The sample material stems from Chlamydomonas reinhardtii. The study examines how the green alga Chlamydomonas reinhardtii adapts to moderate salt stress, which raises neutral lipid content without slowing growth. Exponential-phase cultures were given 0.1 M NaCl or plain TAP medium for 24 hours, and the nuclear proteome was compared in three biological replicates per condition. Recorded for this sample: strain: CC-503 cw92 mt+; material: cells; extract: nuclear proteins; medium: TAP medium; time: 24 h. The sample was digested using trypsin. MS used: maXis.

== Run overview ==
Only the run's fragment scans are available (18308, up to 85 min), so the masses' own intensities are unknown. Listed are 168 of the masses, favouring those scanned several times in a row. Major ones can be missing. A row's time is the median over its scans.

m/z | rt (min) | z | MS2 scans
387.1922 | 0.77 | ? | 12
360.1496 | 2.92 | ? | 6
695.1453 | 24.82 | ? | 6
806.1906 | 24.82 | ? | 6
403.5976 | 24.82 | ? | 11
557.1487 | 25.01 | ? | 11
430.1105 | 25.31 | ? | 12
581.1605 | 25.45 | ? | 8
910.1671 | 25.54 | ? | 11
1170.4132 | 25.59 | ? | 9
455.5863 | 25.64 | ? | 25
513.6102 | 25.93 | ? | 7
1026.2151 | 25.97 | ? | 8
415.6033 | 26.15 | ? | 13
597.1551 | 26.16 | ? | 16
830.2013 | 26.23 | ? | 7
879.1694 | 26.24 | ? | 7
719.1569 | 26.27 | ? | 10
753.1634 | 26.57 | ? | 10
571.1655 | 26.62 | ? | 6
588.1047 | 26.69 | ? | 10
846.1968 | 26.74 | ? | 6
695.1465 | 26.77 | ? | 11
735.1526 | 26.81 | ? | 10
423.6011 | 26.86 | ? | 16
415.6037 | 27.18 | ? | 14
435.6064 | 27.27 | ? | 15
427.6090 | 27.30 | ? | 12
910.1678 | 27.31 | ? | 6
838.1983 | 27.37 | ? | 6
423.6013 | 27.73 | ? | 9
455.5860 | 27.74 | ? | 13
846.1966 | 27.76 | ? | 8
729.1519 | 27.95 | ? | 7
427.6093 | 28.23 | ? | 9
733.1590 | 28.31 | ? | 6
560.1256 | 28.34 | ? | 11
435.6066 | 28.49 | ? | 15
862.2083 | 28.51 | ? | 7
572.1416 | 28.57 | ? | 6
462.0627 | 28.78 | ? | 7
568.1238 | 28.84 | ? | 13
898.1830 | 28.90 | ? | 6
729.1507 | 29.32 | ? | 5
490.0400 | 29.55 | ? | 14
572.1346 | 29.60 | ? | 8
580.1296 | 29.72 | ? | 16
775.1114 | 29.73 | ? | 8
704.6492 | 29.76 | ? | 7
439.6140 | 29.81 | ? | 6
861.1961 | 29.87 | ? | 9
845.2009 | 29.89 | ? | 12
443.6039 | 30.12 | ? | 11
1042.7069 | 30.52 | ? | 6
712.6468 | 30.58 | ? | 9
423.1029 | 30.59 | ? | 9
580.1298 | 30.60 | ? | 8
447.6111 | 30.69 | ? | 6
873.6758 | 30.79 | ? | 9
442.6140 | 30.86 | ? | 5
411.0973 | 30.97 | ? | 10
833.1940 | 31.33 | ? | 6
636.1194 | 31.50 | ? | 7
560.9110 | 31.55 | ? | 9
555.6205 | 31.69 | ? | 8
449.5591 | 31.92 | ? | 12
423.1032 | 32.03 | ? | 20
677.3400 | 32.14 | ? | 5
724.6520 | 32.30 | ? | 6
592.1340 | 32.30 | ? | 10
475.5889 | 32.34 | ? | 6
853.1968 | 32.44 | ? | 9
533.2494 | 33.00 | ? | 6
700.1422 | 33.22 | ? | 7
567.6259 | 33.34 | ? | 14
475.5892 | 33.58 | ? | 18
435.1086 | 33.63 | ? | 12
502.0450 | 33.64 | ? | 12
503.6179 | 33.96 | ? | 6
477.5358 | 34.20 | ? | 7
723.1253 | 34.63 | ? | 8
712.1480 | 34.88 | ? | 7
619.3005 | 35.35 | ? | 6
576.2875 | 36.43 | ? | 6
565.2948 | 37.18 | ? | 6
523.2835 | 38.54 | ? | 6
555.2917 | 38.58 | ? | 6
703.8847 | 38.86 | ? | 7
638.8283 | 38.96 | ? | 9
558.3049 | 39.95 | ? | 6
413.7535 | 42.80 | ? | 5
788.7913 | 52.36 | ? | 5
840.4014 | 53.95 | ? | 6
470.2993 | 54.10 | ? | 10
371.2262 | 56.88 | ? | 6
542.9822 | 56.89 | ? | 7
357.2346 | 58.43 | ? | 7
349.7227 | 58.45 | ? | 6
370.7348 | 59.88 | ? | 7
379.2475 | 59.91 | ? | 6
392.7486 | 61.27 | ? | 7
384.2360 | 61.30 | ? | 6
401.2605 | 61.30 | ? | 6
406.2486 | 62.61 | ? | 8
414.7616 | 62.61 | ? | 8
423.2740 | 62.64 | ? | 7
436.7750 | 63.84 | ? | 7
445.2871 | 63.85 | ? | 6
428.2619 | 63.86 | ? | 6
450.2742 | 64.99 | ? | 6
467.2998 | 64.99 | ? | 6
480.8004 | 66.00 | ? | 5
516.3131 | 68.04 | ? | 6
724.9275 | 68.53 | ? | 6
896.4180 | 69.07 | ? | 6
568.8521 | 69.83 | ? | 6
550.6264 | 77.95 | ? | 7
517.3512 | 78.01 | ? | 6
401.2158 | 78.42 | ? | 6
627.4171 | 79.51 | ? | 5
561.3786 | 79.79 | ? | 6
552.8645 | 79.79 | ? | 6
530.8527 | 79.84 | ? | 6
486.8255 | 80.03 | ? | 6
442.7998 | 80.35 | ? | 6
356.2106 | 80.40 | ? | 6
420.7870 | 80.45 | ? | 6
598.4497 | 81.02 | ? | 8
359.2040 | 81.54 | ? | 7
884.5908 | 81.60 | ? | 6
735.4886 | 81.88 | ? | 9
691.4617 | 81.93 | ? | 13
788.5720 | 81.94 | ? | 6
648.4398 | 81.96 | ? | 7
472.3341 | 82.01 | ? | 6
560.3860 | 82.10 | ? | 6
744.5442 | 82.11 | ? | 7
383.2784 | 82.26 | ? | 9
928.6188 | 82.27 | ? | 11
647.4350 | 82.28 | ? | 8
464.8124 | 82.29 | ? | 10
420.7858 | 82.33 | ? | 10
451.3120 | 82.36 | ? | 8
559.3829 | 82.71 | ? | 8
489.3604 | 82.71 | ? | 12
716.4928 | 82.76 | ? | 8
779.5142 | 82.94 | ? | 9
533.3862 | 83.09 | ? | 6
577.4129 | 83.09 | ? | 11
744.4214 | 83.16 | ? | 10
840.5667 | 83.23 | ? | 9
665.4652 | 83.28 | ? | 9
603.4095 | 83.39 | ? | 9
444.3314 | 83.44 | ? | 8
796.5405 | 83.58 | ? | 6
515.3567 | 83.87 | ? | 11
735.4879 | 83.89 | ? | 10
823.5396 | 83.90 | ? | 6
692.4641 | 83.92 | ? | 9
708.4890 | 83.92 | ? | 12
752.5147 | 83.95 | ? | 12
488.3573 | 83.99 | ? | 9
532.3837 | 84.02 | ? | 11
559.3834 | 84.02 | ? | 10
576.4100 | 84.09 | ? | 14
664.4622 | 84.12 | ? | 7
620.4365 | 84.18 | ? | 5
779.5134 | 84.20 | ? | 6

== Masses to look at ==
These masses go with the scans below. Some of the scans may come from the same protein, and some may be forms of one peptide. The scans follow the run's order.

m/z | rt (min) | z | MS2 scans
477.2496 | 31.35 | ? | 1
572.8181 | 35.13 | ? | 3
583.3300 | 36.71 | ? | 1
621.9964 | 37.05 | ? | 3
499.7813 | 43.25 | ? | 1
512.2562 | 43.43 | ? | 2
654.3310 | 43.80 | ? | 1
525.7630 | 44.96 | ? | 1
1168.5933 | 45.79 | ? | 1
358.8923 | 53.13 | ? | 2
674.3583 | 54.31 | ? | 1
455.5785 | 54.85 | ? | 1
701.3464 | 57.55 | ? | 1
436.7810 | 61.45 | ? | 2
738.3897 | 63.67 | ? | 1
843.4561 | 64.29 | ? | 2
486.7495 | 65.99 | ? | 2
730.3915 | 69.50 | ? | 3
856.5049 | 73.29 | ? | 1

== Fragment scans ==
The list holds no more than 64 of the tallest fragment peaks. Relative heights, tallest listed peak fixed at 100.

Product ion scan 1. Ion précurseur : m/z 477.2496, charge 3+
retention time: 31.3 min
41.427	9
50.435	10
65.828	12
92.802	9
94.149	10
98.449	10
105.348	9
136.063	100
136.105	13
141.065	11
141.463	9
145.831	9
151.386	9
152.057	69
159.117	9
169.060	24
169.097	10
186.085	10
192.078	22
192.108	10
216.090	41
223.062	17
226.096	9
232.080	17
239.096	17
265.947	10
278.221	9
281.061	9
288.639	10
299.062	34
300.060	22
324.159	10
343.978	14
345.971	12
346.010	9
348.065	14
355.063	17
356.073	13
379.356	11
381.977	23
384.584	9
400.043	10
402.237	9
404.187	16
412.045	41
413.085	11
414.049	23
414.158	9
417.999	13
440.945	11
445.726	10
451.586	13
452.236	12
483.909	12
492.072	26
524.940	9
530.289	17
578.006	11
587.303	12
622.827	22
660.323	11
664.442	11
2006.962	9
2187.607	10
Labelled peaks: 169.060: b2-NH3+, 622.827: y11++, 530.289: y9++, 660.323: y5+, 186.085: b2+
Proposed sequence: GQGQGLTKEEVQR
Confidence in the match: 45%
Close rivals: something else (prob. 55%)
Source protein: DNA-directed RNA polymerase I subunit rpa49 (CHLRE_01g070567v5, A0A2K3E8L0), if the peptide is right

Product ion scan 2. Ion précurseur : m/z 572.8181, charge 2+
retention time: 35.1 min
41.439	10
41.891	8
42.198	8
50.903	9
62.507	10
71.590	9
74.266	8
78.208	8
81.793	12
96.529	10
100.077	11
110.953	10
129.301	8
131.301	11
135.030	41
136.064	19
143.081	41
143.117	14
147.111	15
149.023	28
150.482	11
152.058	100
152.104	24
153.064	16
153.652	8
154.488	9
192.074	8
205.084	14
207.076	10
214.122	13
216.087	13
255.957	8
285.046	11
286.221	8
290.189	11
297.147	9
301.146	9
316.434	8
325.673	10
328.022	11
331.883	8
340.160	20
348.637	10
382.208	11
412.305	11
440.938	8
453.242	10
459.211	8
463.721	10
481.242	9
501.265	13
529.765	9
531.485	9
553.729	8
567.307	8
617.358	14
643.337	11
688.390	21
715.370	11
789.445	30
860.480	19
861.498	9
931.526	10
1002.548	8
Labelled peaks: 143.081: b2+, 789.445: y9+, 688.390: y8+, 860.480: y10+, 147.111: y1+, 617.358: y7+, 214.122: b3+, 931.526: y11+, 1002.548: y12+
Proposed sequence: AAAAATASAAVAAK
Confidence in the match: 99%
Source protein: Uncharacterized protein (CHLRE_19g750147v5, A0A2K3CNC6)

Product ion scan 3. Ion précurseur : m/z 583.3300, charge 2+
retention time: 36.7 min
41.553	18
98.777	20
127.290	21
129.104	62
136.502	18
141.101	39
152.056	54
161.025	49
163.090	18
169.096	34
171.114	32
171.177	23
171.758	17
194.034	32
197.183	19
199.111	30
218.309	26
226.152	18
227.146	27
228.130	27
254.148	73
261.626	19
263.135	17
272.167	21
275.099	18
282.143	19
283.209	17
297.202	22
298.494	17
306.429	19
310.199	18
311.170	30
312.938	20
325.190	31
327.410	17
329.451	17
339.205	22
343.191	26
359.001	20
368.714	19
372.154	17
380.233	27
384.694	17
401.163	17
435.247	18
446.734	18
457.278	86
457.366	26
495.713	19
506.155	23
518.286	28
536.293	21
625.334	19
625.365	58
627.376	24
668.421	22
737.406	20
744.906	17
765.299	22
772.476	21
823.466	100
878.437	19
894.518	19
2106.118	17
Labelled peaks: 823.466: y9+, 457.278: y5+, 254.148: b3-H2O+, 129.104: y1-H2O+, 625.365: y7+, 171.114: b2+, 325.190: b4-H2O+, 311.170: int APAA, 343.191: b4+, 894.518: y10+
Proposed sequence: AVTAPTPAPAAAK
Confidence in the match: 90%
Source protein: Uncharacterized protein (CHLRE_19g750147v5, A0A2K3CNC6)

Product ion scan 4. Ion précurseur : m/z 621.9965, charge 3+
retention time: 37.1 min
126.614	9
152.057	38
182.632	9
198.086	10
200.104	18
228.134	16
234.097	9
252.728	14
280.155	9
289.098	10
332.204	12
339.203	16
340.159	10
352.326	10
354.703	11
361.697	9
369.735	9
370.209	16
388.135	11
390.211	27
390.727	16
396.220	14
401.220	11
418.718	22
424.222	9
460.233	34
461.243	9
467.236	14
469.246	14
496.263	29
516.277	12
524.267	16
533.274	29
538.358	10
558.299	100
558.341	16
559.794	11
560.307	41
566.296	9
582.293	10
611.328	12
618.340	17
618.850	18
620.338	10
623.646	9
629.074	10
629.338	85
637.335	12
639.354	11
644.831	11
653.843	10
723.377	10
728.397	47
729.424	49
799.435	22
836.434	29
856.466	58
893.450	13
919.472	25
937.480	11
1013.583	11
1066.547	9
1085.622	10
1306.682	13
Labelled peaks: 558.299: y6+, 629.338: y7+, 856.466: y10+, 728.397: y8+, 460.233: b11-H2O++, 533.274: b13++, 836.434: b10+, 390.211: y4+, 919.472: b11-H2O+, 799.435: y9+, 418.718: b10++, 200.104: int AAG, 618.340: b15++, 524.267: b13-H2O++, 228.134: int GAV, 339.203: int AVAP, 469.246: b11++, 1306.682: b16+, 611.328: y7-H2O+, 637.335: b7+, 559.794: b14-H2O++, 644.831: b16-H2O++, 937.480: b11+, 653.843: b16++, 566.296: b6+, 461.243: y5+
Proposed sequence: GRPPASAAAGTAGAVAPASAGR
Confidence in the match: 99%
Source protein: Uncharacterized protein (CHLRE_19g750147v5, A0A2K3CNC6)

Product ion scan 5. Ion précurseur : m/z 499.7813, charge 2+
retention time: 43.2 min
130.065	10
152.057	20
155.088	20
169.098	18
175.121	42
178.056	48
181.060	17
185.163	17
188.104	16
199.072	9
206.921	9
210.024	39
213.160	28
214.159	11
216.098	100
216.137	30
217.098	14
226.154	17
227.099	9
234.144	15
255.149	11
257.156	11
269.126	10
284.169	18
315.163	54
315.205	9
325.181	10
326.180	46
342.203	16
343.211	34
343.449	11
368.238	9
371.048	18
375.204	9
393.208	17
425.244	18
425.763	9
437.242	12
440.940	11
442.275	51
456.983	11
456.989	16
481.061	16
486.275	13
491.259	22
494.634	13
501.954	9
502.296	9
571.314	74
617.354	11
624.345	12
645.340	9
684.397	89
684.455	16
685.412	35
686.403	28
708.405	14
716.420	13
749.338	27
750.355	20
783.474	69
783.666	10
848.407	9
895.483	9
Labelled peaks: 216.098: b2+, 684.397: y6+, 571.314: y5+, 783.474: y7+, 315.163: b3+, 442.275: y4+, 326.180: y3-NH3+, 175.121: y1+, 343.211: y3+, 213.160: int VI, 425.244: y4-NH3+, 169.098: int PA, 185.163: int VI-CO, 188.104: a2+, 342.203: int VIE, 199.072: b2-NH3+
Proposed sequence: SQVIEVPAR
Confidence in the match: 99%
Source protein: RRM domain-containing protein (CHLRE_10g462250v5, A0A2K3DBZ4)

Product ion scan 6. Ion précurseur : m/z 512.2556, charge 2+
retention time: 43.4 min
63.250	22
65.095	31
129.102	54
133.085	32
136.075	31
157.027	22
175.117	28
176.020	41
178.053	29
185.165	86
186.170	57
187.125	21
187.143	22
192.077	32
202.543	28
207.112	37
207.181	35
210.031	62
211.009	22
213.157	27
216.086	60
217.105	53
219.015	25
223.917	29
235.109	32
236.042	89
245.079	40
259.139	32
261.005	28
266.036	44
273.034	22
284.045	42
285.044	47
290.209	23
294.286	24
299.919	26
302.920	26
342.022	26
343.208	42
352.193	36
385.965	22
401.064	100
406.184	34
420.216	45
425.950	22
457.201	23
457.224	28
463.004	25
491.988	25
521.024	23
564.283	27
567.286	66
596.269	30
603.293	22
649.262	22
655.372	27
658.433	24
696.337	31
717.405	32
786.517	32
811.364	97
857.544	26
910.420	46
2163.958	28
Labelled peaks: 811.364: y7+, 185.165: a2+, 567.286: y5+, 910.420: y8+, 420.216: y4+, 406.184: y7++, 259.139: y2-NH3+, 696.337: y6+, 175.117: y1+, 457.224: b4+, 213.157: b2+
Proposed sequence: LVDEFGSTR
Confidence in the match: 99%
Source protein: DNA-directed RNA polymerase I subunit rpa49 (CHLRE_01g070567v5, A0A2K3E8L0)

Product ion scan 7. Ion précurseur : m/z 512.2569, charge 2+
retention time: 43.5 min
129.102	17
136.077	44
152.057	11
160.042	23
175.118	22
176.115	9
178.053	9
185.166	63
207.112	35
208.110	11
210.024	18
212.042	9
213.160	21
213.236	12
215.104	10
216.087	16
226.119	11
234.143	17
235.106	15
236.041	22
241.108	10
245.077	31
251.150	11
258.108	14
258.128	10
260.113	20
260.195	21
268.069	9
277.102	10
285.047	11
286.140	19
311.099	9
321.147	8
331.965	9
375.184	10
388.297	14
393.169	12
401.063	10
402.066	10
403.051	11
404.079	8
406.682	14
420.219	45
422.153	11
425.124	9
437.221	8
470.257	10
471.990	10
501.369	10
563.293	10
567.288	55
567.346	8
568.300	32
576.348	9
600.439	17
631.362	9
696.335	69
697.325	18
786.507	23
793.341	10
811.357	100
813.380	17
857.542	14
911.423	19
Same precursor as scan 6 and at about the same time. Recurring here: scan 6's b2+, y1+, y4+, y5+, y6+ and y7+.
Labelled peaks: 811.357: y7+, 696.335: y6+, 185.166: a2+, 567.288: y5+, 420.219: y4+, 175.118: y1+, 213.160: b2+, 793.341: y7-H2O+
Proposed sequence: LVDEFGSTR
Confidence in the match: 99%
Source protein: DNA-directed RNA polymerase I subunit rpa49 (CHLRE_01g070567v5, A0A2K3E8L0)

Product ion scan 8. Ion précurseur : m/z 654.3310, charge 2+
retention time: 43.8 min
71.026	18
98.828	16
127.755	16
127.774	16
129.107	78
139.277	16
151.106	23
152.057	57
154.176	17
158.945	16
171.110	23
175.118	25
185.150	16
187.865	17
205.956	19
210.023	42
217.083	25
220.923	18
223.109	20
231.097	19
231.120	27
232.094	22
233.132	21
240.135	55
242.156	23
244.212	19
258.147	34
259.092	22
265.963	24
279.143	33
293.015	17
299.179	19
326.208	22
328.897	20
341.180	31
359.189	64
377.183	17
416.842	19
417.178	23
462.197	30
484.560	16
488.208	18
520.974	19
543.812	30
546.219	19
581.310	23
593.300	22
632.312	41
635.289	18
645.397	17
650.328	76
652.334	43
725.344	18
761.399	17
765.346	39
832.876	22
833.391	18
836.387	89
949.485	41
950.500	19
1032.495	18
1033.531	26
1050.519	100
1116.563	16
Labelled peaks: 1050.519: y9+, 836.387: y7+, 650.328: y5+, 359.189: b3+, 240.135: b2-H2O+, 949.485: y8+, 632.312: y5-H2O+, 765.346: y6+, 258.147: b2+, 341.180: b3-H2O+, 462.197: int ADQF, 175.118: y1+, 1032.495: y9-H2O+
Proposed sequence: EKTIADQFEAR
Confidence in the match: 99%
Source protein: Ribosomal protein L19 (CHLRE_02g075700v5, A8IA18)

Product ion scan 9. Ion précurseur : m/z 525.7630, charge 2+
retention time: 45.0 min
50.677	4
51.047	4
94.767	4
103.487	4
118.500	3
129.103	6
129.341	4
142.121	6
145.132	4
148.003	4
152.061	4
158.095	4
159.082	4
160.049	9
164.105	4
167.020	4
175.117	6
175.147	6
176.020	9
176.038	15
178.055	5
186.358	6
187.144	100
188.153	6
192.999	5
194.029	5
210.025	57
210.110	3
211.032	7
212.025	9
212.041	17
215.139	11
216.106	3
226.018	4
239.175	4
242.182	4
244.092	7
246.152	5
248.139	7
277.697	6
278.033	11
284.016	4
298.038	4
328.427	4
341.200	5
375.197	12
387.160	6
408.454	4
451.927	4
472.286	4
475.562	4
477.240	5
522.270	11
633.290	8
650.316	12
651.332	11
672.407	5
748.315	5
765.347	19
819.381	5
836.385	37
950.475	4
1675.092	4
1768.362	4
Against scan 8, this peptide measures about 257.14 Da lighter. Shared peaks include that scan's y1+, y5+, y6+ and y7+.
Labelled peaks: 187.144: a2+, 836.385: y7+, 765.347: y6+, 375.197: y3+, 650.316: y5+, 215.139: b2+, 522.270: y4+, 633.290: y5-NH3+, 244.092: int DQ, 175.117: y1+, 246.152: y2+, 748.315: y6-NH3+, 158.095: y1-NH3+
Proposed sequence: TIADQFEAR
Confidence in the match: 99%
Source protein: Ribosomal protein L19 (CHLRE_02g075700v5, A8IA18)

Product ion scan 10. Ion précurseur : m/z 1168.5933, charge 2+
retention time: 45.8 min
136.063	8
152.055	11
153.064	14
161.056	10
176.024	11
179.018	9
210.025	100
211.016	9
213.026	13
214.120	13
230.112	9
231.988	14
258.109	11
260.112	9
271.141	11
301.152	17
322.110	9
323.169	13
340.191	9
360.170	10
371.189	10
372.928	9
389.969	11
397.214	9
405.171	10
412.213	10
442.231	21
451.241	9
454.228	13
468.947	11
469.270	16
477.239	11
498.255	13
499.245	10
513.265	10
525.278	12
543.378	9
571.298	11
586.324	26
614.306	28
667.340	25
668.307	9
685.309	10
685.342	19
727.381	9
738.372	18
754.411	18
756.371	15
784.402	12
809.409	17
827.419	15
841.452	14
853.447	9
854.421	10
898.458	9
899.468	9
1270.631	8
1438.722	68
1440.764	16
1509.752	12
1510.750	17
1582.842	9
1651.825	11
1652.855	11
Labelled peaks: 1438.722: y16+, 614.306: b7+, 586.324: y6+, 667.340: b8-H2O+, 685.342: b8+, 738.372: b9-H2O+, 754.411: y8+, 809.409: b10-H2O+, 1510.750: y17+ isotope, 756.371: b9+, 827.419: b10+, 841.452: y9+, 454.228: b5-H2O+, 1509.752: y17+, 1651.825: y19+, 412.213: int PAATA, 371.189: int AGEL, 899.468: b11+ isotope, 230.112: b3+, 898.458: b11+, 1270.631: y14+
Proposed sequence: TAGELAAAAAAPAPASSSSPAPAATAR
Confidence in the match: 90%
Source protein: Uncharacterized protein (CHLRE_19g750147v5, A0A2K3CNC6)

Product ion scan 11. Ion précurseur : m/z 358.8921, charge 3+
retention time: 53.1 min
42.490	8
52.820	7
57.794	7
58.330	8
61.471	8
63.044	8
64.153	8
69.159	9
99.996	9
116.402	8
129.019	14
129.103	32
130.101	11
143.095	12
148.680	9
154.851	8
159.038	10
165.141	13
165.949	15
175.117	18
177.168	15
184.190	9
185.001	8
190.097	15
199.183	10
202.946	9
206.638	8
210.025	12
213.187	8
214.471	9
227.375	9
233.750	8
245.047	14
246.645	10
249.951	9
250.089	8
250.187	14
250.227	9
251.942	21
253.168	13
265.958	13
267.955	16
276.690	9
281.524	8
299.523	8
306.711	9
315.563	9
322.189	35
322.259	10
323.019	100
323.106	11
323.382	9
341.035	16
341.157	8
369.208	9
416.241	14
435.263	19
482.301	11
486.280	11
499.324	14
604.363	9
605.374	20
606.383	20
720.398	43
Labelled peaks: 720.398: y6+, 322.189: y2+, 605.374: y5+, 435.263: y3+, 175.117: y1+, 416.241: y7-NH3++, 199.183: a2+
Proposed sequence: LIKDGLIFR
Confidence in the match: 80%
Close rivals: something else (prob. 20%)
Source protein: Ribosomal protein L19 (CHLRE_02g075700v5, A8IA18), if the peptide is right

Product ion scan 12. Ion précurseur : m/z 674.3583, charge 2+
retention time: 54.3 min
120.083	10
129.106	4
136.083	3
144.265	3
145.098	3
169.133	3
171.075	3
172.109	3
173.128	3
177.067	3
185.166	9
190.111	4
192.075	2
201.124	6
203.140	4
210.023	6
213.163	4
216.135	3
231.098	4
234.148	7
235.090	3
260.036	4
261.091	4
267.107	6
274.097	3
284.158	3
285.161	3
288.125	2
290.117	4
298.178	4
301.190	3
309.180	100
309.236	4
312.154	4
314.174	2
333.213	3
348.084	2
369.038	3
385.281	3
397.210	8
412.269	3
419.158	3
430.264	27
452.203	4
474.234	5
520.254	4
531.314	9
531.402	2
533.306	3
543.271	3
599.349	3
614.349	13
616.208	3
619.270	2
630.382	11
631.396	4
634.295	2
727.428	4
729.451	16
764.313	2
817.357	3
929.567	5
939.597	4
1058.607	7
Labelled peaks: 430.264: y4+, 729.451: y7+, 630.382: y6+, 531.314: y5+, 1058.607: y10+, 234.148: y2+, 929.567: y9+, 290.117: b3+, 298.178: int VTP, 333.213: y3+, 284.158: int PVS, 216.135: y2-H2O+, 419.158: b4+, 619.270: b6+
Proposed sequence: TGMESLVVTPVSK
Confidence in the match: 99%
Source protein: RNA helicase (CHLRE_07g349100v5, A0A2K3DL77)

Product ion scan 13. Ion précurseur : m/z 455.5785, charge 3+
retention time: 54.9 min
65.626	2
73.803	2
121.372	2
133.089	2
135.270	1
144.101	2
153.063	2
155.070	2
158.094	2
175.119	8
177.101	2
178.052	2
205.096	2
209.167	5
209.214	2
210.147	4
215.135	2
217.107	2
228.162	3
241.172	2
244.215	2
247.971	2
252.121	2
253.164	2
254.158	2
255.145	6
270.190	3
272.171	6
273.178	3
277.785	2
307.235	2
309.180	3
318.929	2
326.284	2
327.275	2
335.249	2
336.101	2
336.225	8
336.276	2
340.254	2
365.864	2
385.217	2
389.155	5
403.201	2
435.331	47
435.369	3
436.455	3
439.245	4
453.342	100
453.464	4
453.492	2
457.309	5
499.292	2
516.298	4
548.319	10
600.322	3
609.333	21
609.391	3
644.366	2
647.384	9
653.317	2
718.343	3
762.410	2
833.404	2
Labelled peaks: 609.333: y10++, 548.319: y4+, 647.384: y5+, 175.119: y1+, 255.145: y2-NH3+, 272.171: y2+, 516.298: y8++, 718.343: b6+, 600.322: y10-H2O++, 762.410: y6+, 158.094: y1-NH3+, 254.158: y2-H2O+, 177.101: a2+, 385.217: int LRD, 205.096: b2+
Proposed sequence: FGELRDVYIPR
Confidence in the match: 99%
Source protein: RRM domain-containing protein (CHLRE_13g573650v5, A0A2K3CZX1)

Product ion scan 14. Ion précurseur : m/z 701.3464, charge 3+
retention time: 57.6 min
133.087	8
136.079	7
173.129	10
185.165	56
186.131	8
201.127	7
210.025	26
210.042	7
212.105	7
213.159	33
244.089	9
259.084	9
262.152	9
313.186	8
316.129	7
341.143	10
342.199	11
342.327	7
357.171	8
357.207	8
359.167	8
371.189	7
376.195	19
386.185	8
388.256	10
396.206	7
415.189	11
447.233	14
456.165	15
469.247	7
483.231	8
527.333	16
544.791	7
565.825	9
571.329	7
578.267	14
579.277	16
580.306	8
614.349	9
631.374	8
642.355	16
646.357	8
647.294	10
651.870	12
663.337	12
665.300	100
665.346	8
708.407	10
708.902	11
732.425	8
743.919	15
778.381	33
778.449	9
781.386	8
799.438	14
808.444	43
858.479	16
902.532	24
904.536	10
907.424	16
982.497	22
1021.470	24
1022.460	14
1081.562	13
Labelled peaks: 665.300: y6+, 778.381: y7+, 1021.470: y9+, 982.497: b8+, 376.195: y3+, 527.333: b4+, 642.355: b5+, 907.424: y8+, 447.233: y4+, 578.267: y5+, 1081.562: b9+, 341.143: int PNE, 647.294: y6-H2O+, 262.152: y2+, 359.167: y3-NH3+, 483.231: b8-NH3++
Proposed sequence: KVWLDPNEVNEISMANSR
Confidence in the match: 99%
Source protein: Ribosomal protein L19 (CHLRE_02g075700v5, A8IA18)

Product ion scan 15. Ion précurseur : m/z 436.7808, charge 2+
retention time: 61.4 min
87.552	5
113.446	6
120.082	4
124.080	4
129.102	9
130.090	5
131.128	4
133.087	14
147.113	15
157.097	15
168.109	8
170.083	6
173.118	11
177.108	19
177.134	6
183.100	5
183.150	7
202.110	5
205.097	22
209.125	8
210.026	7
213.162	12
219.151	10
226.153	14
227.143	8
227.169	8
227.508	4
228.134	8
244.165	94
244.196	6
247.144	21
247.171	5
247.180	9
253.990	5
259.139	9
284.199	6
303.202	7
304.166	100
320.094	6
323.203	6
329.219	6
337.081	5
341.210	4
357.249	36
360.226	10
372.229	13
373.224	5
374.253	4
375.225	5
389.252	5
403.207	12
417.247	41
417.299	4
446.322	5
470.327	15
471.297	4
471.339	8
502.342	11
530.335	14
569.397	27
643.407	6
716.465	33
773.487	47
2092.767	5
Labelled peaks: 304.166: b3+, 244.165: y2+, 773.487: y7+, 417.247: int GFVL, 357.249: y3+, 716.465: y6+, 569.397: y5+, 205.097: int GF, 247.144: int FV, 157.097: b2+, 147.113: y1+, 470.327: y4+, 226.153: y2-H2O+, 360.226: int FVL, 129.102: a2+, 227.143: y2-NH3+, 120.082: imm F
Proposed sequence: VGFVLLPK
Confidence in the match: 99%
Source protein: RRM domain-containing protein (CHLRE_03g164950v5, A0A2K3DWM9)

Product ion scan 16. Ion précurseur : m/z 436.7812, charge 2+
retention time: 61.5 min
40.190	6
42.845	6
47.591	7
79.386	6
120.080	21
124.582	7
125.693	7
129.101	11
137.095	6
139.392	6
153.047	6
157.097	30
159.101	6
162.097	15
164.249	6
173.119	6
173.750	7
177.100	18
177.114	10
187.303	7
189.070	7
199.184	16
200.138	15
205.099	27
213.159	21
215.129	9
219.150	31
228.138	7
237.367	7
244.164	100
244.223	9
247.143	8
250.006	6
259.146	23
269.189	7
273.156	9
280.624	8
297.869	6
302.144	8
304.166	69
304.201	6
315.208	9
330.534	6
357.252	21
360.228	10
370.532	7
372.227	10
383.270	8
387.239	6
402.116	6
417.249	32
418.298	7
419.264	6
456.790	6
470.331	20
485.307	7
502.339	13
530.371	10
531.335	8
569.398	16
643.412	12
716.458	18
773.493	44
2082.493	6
The same precursor as scan 15 and at about the same time. The peaks in common include scan 15's b2+, b3+, y2+, y3+, y4+, y5+, y6+ and y7+.
Labelled peaks: 244.164: y2+, 304.166: b3+, 773.493: y7+, 417.249: int GFVL, 157.097: b2+, 120.080: imm F, 357.252: y3+, 470.331: y4+, 716.458: y6+, 569.398: y5+, 129.101: a2+, 360.228: int FVL
Proposed sequence: VGFVLLPK
Confidence in the match: 99%
Source protein: RRM domain-containing protein (CHLRE_03g164950v5, A0A2K3DWM9)

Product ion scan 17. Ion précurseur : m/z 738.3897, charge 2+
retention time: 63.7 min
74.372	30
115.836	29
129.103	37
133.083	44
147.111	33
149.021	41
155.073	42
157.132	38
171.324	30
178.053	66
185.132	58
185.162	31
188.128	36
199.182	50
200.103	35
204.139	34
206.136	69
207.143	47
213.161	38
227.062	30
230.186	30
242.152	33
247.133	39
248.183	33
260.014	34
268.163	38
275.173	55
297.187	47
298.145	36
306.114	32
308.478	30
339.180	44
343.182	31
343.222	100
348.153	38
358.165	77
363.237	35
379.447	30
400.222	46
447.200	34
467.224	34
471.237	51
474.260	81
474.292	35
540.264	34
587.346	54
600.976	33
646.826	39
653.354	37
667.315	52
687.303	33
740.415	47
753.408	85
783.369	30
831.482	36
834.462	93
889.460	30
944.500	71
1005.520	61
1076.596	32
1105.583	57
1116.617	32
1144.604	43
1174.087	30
Labelled peaks: 474.260: y5+, 944.500: y9+, 185.132: b2+, 275.173: y3+, 587.346: y6+, 1144.604: y11+, 268.163: b3-CH4SO+, 157.132: a2+, 147.111: y1+
Proposed sequence: LAM[Oxidation]SLDELIAQAGK
Confidence in the match: 99%
Source protein: RRM domain-containing protein (CHLRE_10g462250v5, A0A2K3DBZ4)

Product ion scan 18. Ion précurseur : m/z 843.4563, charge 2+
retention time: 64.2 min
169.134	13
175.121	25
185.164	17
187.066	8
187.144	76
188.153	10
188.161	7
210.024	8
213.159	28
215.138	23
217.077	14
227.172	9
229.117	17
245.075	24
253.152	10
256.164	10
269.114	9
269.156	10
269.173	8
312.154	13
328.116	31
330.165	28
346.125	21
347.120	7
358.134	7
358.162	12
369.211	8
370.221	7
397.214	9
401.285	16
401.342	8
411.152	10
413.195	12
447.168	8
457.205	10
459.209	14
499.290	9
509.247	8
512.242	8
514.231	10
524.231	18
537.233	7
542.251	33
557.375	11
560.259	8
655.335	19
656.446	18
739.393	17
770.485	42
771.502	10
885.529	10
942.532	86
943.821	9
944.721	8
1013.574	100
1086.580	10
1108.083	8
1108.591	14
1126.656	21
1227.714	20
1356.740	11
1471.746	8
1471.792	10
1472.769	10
Labelled peaks: 1013.574: y10+, 942.532: y9+, 187.144: a2+, 770.485: y7+, 542.251: b5-H2O+, 328.116: int DET-H2O, 330.165: b3+, 213.159: int VL, 175.121: y1+, 245.075: int DE, 215.138: b2+, 1126.656: y11+, 346.125: int DET, 1227.714: y12+, 655.335: b6-H2O+, 656.446: y6+, 229.117: int LD, 185.164: int VL-CO, 401.285: y3+, 459.209: b4+, 312.154: b3-H2O+, 358.162: int LDE, 557.375: y5+, 1356.740: y13+, 256.164: int VGV, 1471.792: y14+, 885.529: y8+, 560.259: b5+, 358.134: int AGDN
Proposed sequence: TLDETLAGDNVGVLLR
Confidence in the match: 99%
Source protein: Elongation factor Tu, chloroplastic (tufA, P17746)

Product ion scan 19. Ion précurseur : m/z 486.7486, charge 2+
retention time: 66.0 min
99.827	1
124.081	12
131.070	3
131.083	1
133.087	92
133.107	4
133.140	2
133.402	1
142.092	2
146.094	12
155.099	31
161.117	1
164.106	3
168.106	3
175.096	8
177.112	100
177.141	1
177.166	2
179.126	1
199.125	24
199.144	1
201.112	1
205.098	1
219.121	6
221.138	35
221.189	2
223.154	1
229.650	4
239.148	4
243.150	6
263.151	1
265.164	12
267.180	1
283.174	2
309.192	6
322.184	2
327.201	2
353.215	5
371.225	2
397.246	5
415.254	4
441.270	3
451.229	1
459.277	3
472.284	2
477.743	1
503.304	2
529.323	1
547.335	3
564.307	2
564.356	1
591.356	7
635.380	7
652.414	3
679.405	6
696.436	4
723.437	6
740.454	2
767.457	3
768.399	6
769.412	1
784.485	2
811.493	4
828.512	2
Labelled peaks: 768.399: y6+, 564.307: y4+, 322.184: y2+, 451.229: y3+, 205.098: b2+, 477.743: prec-H2O++
Proposed sequence: GFGFIEFR
Confidence in the match: 90%
Source protein: RRM domain-containing protein (CHLRE_13g573650v5, A0A2K3CZX1)

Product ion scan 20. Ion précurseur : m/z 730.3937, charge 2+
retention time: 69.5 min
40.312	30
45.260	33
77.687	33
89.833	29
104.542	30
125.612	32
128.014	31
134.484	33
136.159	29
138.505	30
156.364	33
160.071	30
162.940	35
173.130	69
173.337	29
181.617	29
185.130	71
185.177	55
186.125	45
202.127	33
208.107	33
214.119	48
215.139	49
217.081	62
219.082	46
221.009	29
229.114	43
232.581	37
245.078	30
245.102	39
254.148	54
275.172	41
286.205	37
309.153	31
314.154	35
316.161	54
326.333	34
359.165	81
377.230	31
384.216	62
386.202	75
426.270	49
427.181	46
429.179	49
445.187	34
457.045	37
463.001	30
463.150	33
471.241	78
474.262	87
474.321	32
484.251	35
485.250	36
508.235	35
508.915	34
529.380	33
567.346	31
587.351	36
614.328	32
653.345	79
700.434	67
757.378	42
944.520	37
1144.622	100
Against scan 17, this peptide measures about 15.99 Da lighter. Shared peaks include scan 17's b2+, y3+, y5+, y6+ and y11+.
Labelled peaks: 1144.622: y11+, 474.262: y5+, 386.202: y4-NH3+, 185.130: b2+, 700.434: y7+, 186.125: y2-H2O+, 275.172: y3+, 587.351: y6+
Proposed sequence: LAMSLDELIAQAGK
Confidence in the match: 99%
Source protein: RRM domain-containing protein (CHLRE_10g462250v5, A0A2K3DBZ4)

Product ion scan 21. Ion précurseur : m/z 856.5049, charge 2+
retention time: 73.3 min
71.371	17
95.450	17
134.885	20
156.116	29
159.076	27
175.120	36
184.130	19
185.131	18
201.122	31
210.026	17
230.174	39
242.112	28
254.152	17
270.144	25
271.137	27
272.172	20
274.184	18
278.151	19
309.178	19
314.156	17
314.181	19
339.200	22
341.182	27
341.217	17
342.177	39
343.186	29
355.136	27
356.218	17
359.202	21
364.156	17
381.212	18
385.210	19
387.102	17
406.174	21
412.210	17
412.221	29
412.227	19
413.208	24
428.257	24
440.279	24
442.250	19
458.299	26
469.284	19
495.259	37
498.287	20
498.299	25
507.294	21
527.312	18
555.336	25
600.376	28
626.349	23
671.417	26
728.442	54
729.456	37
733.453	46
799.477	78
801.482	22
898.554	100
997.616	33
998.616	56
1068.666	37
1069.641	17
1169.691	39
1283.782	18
Labelled peaks: 898.554: y10+, 799.477: y9+, 728.442: y8+, 1169.691: y13+, 1068.666: y12+, 175.120: y1+, 997.616: y11+, 201.122: b2+, 412.221: b5-H2O+, 600.376: y6+, 271.137: int AGAA, 341.182: b4-H2O+, 671.417: y7+, 270.144: b3-H2O+, 626.349: b7-H2O+, 274.184: y2+, 341.217: int AVVA
Proposed sequence: SLSAALTAVVAGAAAALVR
Confidence in the match: 99%
Source protein: PUM-HD domain-containing protein (CHLRE_12g528950v5, A0A2K3D4N6)

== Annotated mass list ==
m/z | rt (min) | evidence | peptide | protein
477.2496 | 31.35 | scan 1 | GQGQGLTKEEVQR (only a guess) | DNA-directed RNA polymerase I subunit rpa49 (A0A2K3E8L0), if the peptide is right
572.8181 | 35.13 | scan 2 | AAAAATASAAVAAK | Uncharacterized protein (A0A2K3CNC6)
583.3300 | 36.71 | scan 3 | AVTAPTPAPAAAK | Uncharacterized protein (A0A2K3CNC6)
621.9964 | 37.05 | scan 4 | GRPPASAAAGTAGAVAPASAGR | Uncharacterized protein (A0A2K3CNC6)
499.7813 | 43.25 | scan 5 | SQVIEVPAR | RRM domain-containing protein (A0A2K3DBZ4)
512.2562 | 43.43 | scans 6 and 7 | LVDEFGSTR | DNA-directed RNA polymerase I subunit rpa49 (A0A2K3E8L0)
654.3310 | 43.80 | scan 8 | EKTIADQFEAR | Ribosomal protein L19 (A8IA18)
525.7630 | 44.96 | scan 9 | TIADQFEAR | Ribosomal protein L19 (A8IA18)
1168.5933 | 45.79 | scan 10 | TAGELAAAAAAPAPASSSSPAPAATAR | Uncharacterized protein (A0A2K3CNC6)
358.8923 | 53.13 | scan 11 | LIKDGLIFR (uncertain) | Ribosomal protein L19 (A8IA18), if the peptide is right
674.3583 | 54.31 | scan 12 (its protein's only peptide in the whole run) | TGMESLVVTPVSK | RNA helicase (A0A2K3DL77) (rests on one peptide)
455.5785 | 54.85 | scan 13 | FGELRDVYIPR | RRM domain-containing protein (A0A2K3CZX1)
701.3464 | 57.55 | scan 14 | KVWLDPNEVNEISMANSR | Ribosomal protein L19 (A8IA18)
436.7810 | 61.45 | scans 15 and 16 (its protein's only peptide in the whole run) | VGFVLLPK | RRM domain-containing protein (A0A2K3DWM9) (rests on one peptide)
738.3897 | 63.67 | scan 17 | LAM[Oxidation]SLDELIAQAGK | RRM domain-containing protein (A0A2K3DBZ4)
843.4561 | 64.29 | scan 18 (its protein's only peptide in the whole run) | TLDETLAGDNVGVLLR | tufA (rests on one peptide)
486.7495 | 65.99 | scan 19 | GFGFIEFR | RRM domain-containing protein (A0A2K3CZX1)
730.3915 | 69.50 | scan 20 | LAMSLDELIAQAGK | RRM domain-containing protein (A0A2K3DBZ4)
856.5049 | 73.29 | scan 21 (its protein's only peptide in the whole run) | SLSAALTAVVAGAAAALVR | PUM-HD domain-containing protein (A0A2K3D4N6) (rests on one peptide)

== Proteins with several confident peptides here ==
- Scans 2, 3, 4 and 10: 4 peptides of Uncharacterized protein (CHLRE_19g750147v5, A0A2K3CNC6). These scans cover residues 52-64, 108-129, 142-155 and 524-550 of its 708 residues.
- Scans 5, 17 and 20: 2 peptides of RRM domain-containing protein (CHLRE_10g462250v5, A0A2K3DBZ4). These scans cover residues 6-19 and 110-118 of its 337 residues.
- Scans 8, 9 and 14: 3 peptides of Ribosomal protein L19 (CHLRE_02g075700v5, A8IA18). These scans cover residues 21-38 and 152-162 of its 200 residues. Scan 11 may belong here too.
- Scans 13 and 19: 2 peptides of RRM domain-containing protein (CHLRE_13g573650v5, A0A2K3CZX1). These scans cover residues 43-53 and 62-69 of its 339 residues.